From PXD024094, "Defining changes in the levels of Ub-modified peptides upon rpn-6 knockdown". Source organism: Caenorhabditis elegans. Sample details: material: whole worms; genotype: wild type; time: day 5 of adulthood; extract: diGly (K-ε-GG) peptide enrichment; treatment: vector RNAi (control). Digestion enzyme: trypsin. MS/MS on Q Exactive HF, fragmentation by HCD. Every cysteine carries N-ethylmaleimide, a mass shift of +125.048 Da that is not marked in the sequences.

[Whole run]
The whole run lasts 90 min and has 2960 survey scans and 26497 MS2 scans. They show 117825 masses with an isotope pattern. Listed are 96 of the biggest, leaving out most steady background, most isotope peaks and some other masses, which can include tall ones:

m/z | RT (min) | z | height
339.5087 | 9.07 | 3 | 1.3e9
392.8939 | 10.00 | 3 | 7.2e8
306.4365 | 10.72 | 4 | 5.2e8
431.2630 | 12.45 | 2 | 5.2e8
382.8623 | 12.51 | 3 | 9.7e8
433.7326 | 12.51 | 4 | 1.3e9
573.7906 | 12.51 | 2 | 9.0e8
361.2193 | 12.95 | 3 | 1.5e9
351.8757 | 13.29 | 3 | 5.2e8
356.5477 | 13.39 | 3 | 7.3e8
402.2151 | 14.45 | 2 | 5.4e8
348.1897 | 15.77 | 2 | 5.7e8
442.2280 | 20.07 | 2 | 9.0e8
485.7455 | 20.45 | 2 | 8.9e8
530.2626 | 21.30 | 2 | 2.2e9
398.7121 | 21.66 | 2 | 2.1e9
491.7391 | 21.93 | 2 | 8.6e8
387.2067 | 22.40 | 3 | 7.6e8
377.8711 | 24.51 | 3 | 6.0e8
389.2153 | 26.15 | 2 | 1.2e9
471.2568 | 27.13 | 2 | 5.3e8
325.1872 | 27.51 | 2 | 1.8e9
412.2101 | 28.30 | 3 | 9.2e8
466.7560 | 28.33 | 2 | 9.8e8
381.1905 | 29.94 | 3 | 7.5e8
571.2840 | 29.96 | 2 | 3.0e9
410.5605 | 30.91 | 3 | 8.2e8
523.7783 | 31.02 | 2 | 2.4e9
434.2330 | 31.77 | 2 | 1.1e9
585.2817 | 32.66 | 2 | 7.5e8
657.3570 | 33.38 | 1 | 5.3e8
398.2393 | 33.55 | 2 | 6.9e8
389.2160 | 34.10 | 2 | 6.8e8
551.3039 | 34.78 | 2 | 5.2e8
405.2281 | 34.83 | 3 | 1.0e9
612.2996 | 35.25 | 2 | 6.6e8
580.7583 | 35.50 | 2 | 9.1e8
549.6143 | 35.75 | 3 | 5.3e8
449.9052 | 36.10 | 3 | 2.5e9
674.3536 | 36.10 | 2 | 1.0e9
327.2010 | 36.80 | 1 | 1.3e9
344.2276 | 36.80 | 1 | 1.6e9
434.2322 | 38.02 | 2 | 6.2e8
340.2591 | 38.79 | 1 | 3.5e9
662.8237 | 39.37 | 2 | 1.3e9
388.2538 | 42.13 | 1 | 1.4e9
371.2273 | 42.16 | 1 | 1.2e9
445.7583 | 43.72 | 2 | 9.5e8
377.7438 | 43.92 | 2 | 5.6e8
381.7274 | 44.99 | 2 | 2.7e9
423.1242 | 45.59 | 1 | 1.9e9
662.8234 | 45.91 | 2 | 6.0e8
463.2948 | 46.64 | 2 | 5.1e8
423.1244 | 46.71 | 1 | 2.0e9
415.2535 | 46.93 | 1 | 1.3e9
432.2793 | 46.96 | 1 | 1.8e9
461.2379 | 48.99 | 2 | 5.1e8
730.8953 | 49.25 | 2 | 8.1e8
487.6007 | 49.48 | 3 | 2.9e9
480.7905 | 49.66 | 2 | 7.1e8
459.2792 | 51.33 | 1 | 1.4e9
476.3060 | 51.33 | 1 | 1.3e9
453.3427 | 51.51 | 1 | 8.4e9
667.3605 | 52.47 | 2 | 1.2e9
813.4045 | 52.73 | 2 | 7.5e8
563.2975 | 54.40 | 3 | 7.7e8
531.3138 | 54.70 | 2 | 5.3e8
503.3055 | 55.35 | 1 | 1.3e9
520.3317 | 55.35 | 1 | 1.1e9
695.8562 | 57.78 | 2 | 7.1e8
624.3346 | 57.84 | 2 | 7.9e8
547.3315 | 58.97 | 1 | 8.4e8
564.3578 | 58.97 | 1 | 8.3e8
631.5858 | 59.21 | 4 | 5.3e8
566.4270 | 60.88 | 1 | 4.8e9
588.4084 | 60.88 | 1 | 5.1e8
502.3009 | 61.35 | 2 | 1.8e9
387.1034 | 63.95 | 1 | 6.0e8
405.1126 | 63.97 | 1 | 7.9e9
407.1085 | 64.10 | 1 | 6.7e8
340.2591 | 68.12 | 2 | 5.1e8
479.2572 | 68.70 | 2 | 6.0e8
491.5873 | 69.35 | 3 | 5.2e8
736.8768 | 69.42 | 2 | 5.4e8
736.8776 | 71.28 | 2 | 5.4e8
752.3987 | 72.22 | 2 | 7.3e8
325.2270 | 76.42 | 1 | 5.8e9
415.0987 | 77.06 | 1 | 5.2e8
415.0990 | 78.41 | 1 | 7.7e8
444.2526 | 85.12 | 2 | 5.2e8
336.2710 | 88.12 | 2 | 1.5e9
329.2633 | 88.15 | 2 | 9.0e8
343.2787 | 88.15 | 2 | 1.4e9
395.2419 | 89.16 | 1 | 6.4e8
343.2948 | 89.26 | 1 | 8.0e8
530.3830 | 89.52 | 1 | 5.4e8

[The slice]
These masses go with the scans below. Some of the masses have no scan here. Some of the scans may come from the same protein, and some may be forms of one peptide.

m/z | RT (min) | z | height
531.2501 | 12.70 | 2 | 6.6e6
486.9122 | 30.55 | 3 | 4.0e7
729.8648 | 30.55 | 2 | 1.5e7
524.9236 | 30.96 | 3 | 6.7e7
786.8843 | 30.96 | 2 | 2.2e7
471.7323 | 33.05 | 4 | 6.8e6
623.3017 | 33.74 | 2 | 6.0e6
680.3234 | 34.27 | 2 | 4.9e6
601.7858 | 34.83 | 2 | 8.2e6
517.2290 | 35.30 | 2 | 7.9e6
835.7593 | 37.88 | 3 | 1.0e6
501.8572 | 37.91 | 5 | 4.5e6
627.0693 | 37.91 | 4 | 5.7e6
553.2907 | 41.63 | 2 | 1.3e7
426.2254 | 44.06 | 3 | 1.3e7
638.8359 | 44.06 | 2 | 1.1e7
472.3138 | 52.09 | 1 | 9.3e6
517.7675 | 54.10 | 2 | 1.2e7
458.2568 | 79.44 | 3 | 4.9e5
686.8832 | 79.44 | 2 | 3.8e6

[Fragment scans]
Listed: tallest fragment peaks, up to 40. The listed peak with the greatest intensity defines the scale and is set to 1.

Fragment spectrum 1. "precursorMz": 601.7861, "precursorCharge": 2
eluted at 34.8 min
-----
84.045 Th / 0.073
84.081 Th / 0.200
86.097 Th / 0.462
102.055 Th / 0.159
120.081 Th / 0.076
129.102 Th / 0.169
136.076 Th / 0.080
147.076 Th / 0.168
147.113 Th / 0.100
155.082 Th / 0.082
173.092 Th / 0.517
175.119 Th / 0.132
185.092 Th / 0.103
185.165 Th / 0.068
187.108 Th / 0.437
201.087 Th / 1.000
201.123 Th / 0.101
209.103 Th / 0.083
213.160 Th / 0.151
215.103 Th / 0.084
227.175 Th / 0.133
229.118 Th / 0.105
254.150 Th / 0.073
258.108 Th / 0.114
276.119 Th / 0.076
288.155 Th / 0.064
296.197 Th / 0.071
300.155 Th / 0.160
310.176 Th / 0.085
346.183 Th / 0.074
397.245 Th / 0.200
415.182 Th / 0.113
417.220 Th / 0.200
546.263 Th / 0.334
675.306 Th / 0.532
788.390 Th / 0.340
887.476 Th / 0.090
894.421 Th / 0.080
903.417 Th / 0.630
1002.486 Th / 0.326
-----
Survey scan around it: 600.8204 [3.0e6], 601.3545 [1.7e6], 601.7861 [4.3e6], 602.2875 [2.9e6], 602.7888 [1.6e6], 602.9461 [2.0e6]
Putative IDs: {"AEVDLEEANGR": "high"}
Source protein: Paramyosin (unc-15, P10567)
Identified fragments:
84.045 E-H2O immonium
86.097 L/I immonium
102.055 E immonium
173.092 a_2
175.119 y_1
187.108 int. VD-CO
201.087 b_2
201.123 int. EV-CO
215.103 int. VD
229.118 int. EV
300.155 b_3
346.183 y_3
415.182 b_4
417.220 y_4
546.263 y_5
675.306 y_6
788.390 y_7
903.417 y_8
1002.486 y_9

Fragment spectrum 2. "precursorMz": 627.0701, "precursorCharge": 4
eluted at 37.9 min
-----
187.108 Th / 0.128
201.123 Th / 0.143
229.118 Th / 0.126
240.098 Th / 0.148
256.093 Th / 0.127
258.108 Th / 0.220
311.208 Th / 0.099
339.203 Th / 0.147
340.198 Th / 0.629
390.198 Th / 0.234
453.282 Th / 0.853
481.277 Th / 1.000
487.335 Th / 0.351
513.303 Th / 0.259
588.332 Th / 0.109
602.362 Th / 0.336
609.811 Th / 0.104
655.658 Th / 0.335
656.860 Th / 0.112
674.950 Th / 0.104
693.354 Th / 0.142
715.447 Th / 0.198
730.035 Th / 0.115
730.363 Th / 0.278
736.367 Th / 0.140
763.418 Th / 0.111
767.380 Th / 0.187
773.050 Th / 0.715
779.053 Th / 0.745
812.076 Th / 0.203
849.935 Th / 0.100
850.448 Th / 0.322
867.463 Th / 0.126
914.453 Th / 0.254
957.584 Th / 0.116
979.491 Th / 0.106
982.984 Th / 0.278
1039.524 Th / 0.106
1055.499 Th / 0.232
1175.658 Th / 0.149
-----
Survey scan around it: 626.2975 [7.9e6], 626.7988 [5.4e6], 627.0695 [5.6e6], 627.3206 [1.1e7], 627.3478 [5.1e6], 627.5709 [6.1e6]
Putative IDs: {"AVEQLHEEQEHSMK[+114.0429]IDALRK": "high"}
Source protein: Paramyosin (unc-15, P10567)
Identified fragments:
487.335 y_4
588.332 y_9++
602.362 y_5
655.658 y_15+++
656.860 y_10++
693.354 y_16+++
715.447 y_6
779.053 y_18+++
812.076 y_19+++
849.935 y_13++
914.453 y_14++
957.584 y_7
982.984 y_15++
1039.524 y_16++
1175.658 y_9

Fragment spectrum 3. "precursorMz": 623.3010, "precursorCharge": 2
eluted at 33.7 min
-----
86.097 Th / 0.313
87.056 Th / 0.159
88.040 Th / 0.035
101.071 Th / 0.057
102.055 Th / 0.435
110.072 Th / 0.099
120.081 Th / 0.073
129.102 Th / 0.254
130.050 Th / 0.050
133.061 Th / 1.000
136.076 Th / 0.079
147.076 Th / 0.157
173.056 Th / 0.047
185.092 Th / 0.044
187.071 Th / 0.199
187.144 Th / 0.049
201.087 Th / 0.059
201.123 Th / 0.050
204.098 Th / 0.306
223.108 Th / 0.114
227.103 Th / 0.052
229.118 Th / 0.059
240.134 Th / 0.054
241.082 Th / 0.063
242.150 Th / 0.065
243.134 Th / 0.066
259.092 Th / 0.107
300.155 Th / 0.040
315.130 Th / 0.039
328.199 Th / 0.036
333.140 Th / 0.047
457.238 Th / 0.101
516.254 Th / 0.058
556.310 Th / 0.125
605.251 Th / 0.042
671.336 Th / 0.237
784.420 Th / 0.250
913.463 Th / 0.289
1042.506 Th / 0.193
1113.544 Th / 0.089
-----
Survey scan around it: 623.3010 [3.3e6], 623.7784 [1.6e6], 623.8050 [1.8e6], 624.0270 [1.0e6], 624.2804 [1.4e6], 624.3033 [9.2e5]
Putative IDs: {"KQAEVDLEEAN": "high"}
Source protein: Paramyosin (unc-15, P10567)
Identified fragments:
86.097 L/I immonium
87.056 N immonium
88.040 D immonium
101.071 Q immonium
102.055 E immonium
133.061 y_1
187.071 y_2-NH3
201.087 int. AE
201.123 int. EV-CO
204.098 y_2
229.118 int. EV
240.134 b_2-NH3
241.082 int. EE-H2O
243.134 int. LE
259.092 int. EE
300.155 int. AEV
315.130 y_3-H2O
328.199 b_3
333.140 y_3
457.238 b_4
556.310 b_5
671.336 b_6
784.420 b_7
913.463 b_8
1042.506 b_9
1113.544 b_10

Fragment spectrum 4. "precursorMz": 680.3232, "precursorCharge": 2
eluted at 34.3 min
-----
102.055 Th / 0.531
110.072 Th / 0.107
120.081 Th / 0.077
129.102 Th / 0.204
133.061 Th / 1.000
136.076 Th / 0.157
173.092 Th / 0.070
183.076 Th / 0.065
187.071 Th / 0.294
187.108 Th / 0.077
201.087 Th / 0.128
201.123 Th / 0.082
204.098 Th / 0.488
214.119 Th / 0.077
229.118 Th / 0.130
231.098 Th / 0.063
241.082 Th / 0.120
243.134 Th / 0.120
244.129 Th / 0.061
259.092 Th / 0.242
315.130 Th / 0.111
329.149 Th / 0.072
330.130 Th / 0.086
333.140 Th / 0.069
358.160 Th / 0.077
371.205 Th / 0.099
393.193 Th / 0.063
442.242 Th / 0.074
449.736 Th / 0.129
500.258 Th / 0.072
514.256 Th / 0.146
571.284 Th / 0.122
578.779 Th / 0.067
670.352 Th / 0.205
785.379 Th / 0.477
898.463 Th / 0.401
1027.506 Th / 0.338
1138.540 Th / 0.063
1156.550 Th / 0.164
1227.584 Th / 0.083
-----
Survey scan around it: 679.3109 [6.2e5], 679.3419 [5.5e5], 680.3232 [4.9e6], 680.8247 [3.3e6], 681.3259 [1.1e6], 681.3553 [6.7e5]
Against scan 3, the neutral mass is about 114.04 Da heavier. The peaks in common include that scan's y_1, y_2 and y_3. Shifted by that mass: that scan's b_3 to 442.242, b_4 to 571.284, b_5 to 670.352, b_6 to 785.379, b_7 to 898.463.
Putative IDs: {"K[+114.0429]QAEVDLEEAN": "high"}
Source protein: Paramyosin (unc-15, P10567)
Identified fragments:
102.055 E immonium
133.061 y_1
173.092 int. AE-CO
183.076 int. AE-H2O
187.071 y_2-NH3
201.087 int. AE
201.123 int. EV-CO
204.098 y_2
229.118 int. EV
231.098 int. EE-CO
241.082 int. EE-H2O
243.134 int. LE
259.092 int. EE
315.130 y_3-H2O
329.149 int. QAE
330.130 int. EEA
333.140 y_3
358.160 int. DLE
371.205 b_2
393.193 b_6++
442.242 b_3
449.736 b_7++
514.256 b_8++
571.284 b_4
578.779 b_9++
670.352 b_5
785.379 b_6
898.463 b_7
1027.506 b_8
1138.540 b_9-H2O
1156.550 b_9
1227.584 b_10

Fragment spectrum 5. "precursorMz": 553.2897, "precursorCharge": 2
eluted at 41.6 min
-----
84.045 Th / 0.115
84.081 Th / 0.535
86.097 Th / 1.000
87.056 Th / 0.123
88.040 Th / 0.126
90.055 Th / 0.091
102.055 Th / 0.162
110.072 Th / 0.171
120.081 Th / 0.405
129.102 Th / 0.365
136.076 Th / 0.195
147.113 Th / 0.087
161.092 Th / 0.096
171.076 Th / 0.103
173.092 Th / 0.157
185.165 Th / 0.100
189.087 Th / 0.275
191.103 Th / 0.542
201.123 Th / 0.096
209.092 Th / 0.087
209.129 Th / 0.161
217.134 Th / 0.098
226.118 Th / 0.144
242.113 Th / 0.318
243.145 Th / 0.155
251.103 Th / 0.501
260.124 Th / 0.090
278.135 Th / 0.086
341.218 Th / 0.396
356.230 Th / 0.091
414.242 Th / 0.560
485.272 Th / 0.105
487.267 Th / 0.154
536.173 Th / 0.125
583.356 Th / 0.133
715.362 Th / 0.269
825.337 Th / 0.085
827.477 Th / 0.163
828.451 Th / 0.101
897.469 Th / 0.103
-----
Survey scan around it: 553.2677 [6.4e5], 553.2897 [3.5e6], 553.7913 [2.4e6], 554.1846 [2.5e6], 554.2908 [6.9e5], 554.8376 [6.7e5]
Putative IDs: {"NKLETELSTA": "high"}
Source protein: Paramyosin (unc-15, P10567)
Identified fragments:
84.045 E-H2O immonium
84.081 K-NH3 immonium
86.097 L/I immonium
87.056 a_1
90.055 y_1
102.055 E immonium
173.092 y_2-H2O
191.103 y_2
226.118 b_2-NH3
243.145 b_2
260.124 y_3-H2O
278.135 y_3
356.230 b_3
485.272 b_4
487.267 y_9-H2O++
715.362 b_6
828.451 b_7
897.469 b_8-H2O

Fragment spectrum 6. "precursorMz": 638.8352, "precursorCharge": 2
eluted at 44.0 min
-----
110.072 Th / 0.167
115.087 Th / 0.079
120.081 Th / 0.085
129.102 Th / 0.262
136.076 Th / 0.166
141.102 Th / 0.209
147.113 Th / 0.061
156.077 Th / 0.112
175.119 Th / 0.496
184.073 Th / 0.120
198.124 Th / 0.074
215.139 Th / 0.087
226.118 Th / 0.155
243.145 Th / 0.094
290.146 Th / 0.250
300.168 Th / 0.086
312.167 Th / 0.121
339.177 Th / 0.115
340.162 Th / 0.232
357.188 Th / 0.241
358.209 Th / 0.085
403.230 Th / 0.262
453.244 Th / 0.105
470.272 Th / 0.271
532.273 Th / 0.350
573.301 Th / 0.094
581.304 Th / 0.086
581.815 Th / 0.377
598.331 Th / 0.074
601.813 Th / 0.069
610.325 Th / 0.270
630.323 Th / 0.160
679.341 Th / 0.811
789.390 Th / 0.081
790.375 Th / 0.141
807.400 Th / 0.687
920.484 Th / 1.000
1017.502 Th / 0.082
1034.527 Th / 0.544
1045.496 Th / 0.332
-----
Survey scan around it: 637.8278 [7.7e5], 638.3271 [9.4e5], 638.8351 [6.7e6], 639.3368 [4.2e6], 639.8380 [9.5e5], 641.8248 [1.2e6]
Putative IDs: {"K[+114.0429]NLQFEIDR": "high"}
Source protein: Paramyosin (unc-15, P10567)
Identified fragments:
120.081 F immonium
175.119 y_1
290.146 y_2
339.177 b_2-H2O
340.162 b_2-NH3
357.188 b_2
403.230 y_3
453.244 b_3-NH3
470.272 b_3
532.273 y_4
581.304 b_4-NH3
598.331 b_4
630.323 parent-NH3++
679.341 y_5
789.390 y_6-H2O
790.375 y_6-NH3
807.400 y_6
920.484 y_7
1017.502 y_8-NH3
1034.527 y_8

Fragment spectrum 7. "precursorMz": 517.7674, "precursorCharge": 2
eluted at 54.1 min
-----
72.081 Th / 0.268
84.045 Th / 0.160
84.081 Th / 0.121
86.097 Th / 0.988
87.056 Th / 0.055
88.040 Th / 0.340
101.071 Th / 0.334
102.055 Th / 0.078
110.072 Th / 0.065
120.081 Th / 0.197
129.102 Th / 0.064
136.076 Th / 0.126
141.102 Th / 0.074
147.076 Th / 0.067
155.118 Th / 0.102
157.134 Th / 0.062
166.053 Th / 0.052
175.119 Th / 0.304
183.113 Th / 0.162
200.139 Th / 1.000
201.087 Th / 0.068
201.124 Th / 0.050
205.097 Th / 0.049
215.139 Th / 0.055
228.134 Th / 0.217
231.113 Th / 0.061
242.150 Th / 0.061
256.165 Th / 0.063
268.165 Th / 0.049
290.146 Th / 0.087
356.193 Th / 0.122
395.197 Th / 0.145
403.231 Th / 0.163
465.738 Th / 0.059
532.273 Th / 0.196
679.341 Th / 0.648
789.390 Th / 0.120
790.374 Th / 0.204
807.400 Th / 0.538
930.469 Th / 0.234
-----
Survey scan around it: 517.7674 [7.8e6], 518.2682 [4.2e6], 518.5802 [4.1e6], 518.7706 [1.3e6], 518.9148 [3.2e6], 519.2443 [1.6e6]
Relative to scan 6, this peptide measures about 242.14 Da lighter. Shared peaks include scan 6's y_1, y_2, y_3, y_4, y_5 and y_6. Moved by the same mass: that scan's b_3 to 228.134 (b_2 here), b_4 to 356.193 (b_3 here).
Putative IDs: {"NLQFEIDR": "high"}
Source protein: Paramyosin (unc-15, P10567)
Identified fragments:
84.045 E-H2O immonium
86.097 L/I immonium
87.056 a_1
88.040 D immonium
101.071 Q immonium
102.055 E immonium
120.081 F immonium
175.119 y_1
200.139 a_2
228.134 b_2
242.150 int. LQ
290.146 y_2
356.193 b_3
395.197 y_6-H2O++
403.231 y_3
532.273 y_4
679.341 y_5
789.390 y_6-H2O
790.374 y_6-NH3
807.400 y_6

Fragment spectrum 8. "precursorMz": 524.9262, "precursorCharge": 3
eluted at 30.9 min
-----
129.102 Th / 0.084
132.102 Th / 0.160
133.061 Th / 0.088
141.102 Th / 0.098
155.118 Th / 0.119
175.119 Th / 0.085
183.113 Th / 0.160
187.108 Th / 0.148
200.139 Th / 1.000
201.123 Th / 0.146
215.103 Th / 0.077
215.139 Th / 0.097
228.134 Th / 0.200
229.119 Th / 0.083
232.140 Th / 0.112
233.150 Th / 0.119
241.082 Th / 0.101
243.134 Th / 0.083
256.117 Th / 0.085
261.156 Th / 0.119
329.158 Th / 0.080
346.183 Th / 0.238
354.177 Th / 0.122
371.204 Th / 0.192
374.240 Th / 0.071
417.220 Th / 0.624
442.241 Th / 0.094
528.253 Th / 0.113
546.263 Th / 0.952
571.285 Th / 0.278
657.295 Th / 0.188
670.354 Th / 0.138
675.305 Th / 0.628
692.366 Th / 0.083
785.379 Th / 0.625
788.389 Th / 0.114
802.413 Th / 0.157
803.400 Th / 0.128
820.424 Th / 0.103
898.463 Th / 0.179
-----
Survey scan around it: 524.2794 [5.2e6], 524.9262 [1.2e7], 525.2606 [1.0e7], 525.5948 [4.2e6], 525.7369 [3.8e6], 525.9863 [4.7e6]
Relative to scan 4, this peptide measures about 213.12 Da heavier. The peaks in common include scan 4's b_2, b_3, b_4, b_5, b_6 and b_7. Shifted by that mass: scan 4's y_1 to 346.183 (y_3 here), y_2 to 417.220 (y_4 here), y_3 to 546.263 (y_5 here).
Putative IDs: {"K[+114.0429]QAEVDLEEANGR": "high"}
Source protein: Paramyosin (unc-15, P10567)
Identified fragments:
175.119 y_1
187.108 int. VD-CO
201.123 int. EV-CO
215.103 int. VD
215.139 int. LE-CO
229.119 int. EV
232.140 y_2
243.134 int. LE
329.158 y_3-NH3
346.183 y_3
354.177 b_2-NH3
371.204 b_2
417.220 y_4
442.241 b_3
528.253 y_5-H2O
546.263 y_5
571.285 b_4
657.295 y_6-H2O
670.354 b_5
675.305 y_6
785.379 b_6
788.389 y_7
898.463 b_7

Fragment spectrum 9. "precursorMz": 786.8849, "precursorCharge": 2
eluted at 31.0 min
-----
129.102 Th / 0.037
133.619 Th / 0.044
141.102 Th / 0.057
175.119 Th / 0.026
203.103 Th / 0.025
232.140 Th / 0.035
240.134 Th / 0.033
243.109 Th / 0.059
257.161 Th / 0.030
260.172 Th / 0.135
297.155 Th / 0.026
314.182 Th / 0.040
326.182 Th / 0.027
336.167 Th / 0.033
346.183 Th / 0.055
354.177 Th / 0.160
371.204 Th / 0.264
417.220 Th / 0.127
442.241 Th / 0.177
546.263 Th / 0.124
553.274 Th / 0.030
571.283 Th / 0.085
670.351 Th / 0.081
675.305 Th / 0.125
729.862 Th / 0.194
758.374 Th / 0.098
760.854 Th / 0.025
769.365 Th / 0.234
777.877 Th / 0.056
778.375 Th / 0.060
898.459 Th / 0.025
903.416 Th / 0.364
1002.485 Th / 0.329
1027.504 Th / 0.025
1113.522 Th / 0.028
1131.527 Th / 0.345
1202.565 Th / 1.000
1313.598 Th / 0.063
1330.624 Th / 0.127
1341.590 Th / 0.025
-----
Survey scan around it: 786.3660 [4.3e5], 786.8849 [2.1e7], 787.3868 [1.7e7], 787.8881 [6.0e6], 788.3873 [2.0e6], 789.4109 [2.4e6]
Same neutral mass as scan 8, at another charge and at about the same time. The peaks in common include that scan's b_5, b_7, y_1, y_2, y_3, y_4, y_5 and y_6.
Putative IDs: {"K[+114.0429]QAEVDLEEANGR": "high"}
Source protein: Paramyosin (unc-15, P10567)
Identified fragments:
175.119 y_1
232.140 y_2
243.109 int. ANG
346.183 y_3
354.177 b_2-NH3
371.204 b_2
417.220 y_4
442.241 b_3
546.263 y_5
553.274 b_4-H2O
571.283 b_4
670.351 b_5
675.305 y_6
777.877 parent-H2O++
778.375 parent-NH3++
898.459 b_7
903.416 y_8
1002.485 y_9
1027.504 b_8
1113.522 y_10-H2O
1131.527 y_10
1202.565 y_11
1313.598 y_12-NH3
1330.624 y_12

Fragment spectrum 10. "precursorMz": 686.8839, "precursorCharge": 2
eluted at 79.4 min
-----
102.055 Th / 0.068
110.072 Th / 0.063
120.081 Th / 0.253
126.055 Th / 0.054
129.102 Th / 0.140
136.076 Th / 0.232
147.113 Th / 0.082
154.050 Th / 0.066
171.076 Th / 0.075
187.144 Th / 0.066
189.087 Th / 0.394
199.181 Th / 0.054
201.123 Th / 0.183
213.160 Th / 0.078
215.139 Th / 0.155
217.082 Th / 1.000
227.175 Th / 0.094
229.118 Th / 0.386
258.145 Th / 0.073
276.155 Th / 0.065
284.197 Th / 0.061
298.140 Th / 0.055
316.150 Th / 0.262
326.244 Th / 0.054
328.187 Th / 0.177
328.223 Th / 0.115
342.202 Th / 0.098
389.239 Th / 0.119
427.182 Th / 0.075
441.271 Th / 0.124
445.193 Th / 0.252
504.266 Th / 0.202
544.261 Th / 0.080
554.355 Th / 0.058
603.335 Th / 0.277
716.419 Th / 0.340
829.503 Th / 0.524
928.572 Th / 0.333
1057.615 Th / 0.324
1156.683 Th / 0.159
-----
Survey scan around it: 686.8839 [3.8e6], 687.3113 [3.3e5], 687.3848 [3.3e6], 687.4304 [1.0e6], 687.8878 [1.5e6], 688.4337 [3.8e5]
Putative IDs: {"SEVEVLIVDLEK": "high"}
Source protein: Paramyosin (unc-15, P10567)
Identified fragments:
102.055 E immonium
129.102 y_1-H2O
147.113 y_1
189.087 a_2
199.181 int. LI-CO
201.123 int. EV-CO
213.160 int. VL
217.082 b_2
227.175 int. LI
229.118 int. EV
258.145 y_2-H2O
276.155 y_2
298.140 b_3-H2O
316.150 b_3
326.244 int. VLI
328.187 int. VEV
342.202 int. EVL
389.239 y_3
427.182 b_4-H2O
441.271 int. VEVL
445.193 b_4
504.266 y_4
544.261 b_5
603.335 y_5
716.419 y_6
829.503 y_7
928.572 y_8
1057.615 y_9
1156.683 y_10

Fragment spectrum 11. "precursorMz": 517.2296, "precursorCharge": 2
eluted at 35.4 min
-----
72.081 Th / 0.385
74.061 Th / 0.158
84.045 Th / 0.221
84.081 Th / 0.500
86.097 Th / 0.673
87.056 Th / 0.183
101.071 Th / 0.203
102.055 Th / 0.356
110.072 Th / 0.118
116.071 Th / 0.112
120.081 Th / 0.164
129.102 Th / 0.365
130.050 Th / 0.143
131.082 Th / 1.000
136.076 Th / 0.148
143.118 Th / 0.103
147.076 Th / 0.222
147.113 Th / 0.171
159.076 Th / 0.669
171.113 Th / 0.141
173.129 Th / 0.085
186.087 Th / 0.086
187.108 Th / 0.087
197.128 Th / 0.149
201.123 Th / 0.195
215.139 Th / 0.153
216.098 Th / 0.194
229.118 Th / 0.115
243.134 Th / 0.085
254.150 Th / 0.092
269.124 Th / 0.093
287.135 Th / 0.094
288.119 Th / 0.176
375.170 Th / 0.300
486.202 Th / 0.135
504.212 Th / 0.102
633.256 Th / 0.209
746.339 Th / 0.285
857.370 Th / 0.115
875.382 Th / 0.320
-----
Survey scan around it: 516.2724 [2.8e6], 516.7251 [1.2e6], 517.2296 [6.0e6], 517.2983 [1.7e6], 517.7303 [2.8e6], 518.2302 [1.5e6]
Putative IDs: {"SAELEECK": "high"}
Source protein: Paramyosin (unc-15, P10567)
Identified fragments:
84.045 E-H2O immonium
84.081 K-NH3 immonium
86.097 L/I immonium
102.055 E immonium
129.102 y_1-H2O
131.082 a_2
147.113 y_1
159.076 b_2
215.139 int. EL-CO
243.134 int. EL
288.119 b_3
375.170 y_2
486.202 y_3-H2O
504.212 y_3
633.256 y_4
746.339 y_5
857.370 y_6-H2O
875.382 y_6

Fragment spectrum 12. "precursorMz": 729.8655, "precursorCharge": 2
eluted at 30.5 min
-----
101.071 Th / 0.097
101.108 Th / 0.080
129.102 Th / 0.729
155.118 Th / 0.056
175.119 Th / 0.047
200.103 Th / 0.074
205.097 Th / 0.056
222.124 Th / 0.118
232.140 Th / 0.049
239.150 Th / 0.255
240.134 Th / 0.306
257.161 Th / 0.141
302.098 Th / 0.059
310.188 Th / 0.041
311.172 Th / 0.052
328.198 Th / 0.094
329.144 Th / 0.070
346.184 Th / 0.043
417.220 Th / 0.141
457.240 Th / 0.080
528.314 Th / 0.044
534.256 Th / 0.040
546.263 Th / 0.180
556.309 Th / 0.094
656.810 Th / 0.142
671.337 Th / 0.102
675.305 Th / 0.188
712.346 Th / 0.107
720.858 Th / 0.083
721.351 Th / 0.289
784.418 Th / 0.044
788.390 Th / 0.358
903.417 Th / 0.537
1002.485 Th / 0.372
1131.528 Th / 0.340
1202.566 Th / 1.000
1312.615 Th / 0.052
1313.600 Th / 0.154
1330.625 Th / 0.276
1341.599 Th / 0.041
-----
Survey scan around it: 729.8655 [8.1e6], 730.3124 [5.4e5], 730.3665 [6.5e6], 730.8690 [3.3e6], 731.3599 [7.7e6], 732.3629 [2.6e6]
Against scan 9, the neutral mass is about 114.04 Da lighter. Recurring here: that scan's y_4, y_5, y_6, y_8, y_9, y_10, y_11 and y_12. Shifted by that mass: scan 9's b_2 to 257.161, b_3 to 328.198, b_4 to 457.240, b_5 to 556.309, b_7 to 784.418.
Putative IDs: {"KQAEVDLEEANGR": "high"}
Source protein: Paramyosin (unc-15, P10567)
Identified fragments:
101.071 Q immonium
101.108 a_1
175.119 y_1
200.103 int. QA
232.140 y_2
239.150 b_2-H2O
240.134 b_2-NH3
257.161 b_2
310.188 b_3-H2O
311.172 b_3-NH3
328.198 b_3
329.144 int. QAE
346.184 y_3
417.220 y_4
457.240 b_4
528.314 a_5
546.263 y_5
556.309 b_5
656.810 y_12-H2O++
671.337 b_6
675.305 y_6
720.858 parent-H2O++
721.351 parent-NH3++
784.418 b_7
788.390 y_7
903.417 y_8
1002.485 y_9
1131.528 y_10
1202.566 y_11
1312.615 y_12-H2O
1313.600 y_12-NH3
1330.625 y_12

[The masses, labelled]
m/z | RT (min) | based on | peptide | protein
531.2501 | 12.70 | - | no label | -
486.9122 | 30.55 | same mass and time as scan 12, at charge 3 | KQAEVDLEEANGR | unc-15
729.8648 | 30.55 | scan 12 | KQAEVDLEEANGR | unc-15
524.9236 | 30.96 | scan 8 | K[+114.0429]QAEVDLEEANGR | unc-15
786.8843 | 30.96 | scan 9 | K[+114.0429]QAEVDLEEANGR | unc-15
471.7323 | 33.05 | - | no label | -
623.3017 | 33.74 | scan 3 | KQAEVDLEEAN | unc-15
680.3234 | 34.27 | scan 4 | K[+114.0429]QAEVDLEEAN | unc-15
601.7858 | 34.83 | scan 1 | AEVDLEEANGR | unc-15
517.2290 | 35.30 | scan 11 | SAELEECK | unc-15
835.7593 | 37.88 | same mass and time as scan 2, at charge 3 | AVEQLHEEQEHSMK[+114.0429]IDALRK | unc-15
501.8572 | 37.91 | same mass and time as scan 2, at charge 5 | AVEQLHEEQEHSMK[+114.0429]IDALRK | unc-15
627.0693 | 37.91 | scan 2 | AVEQLHEEQEHSMK[+114.0429]IDALRK | unc-15
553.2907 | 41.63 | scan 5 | NKLETELSTA | unc-15
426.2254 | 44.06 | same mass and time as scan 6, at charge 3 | K[+114.0429]NLQFEIDR | unc-15
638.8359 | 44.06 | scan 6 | K[+114.0429]NLQFEIDR | unc-15
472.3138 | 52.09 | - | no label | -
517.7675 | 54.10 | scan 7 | NLQFEIDR | unc-15
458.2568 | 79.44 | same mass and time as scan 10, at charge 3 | SEVEVLIVDLEK | unc-15
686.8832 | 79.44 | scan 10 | SEVEVLIVDLEK | unc-15

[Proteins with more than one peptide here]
- Scans 1, 2, 3, 4, 5, 6, 7, 8, 9, 10, 11 and 12: 9 peptides of Paramyosin (unc-15, P10567). These scans cover residues 350-361, 515-523, 610-617, 628-640, 656-665 and 693-712 of its 872 residues.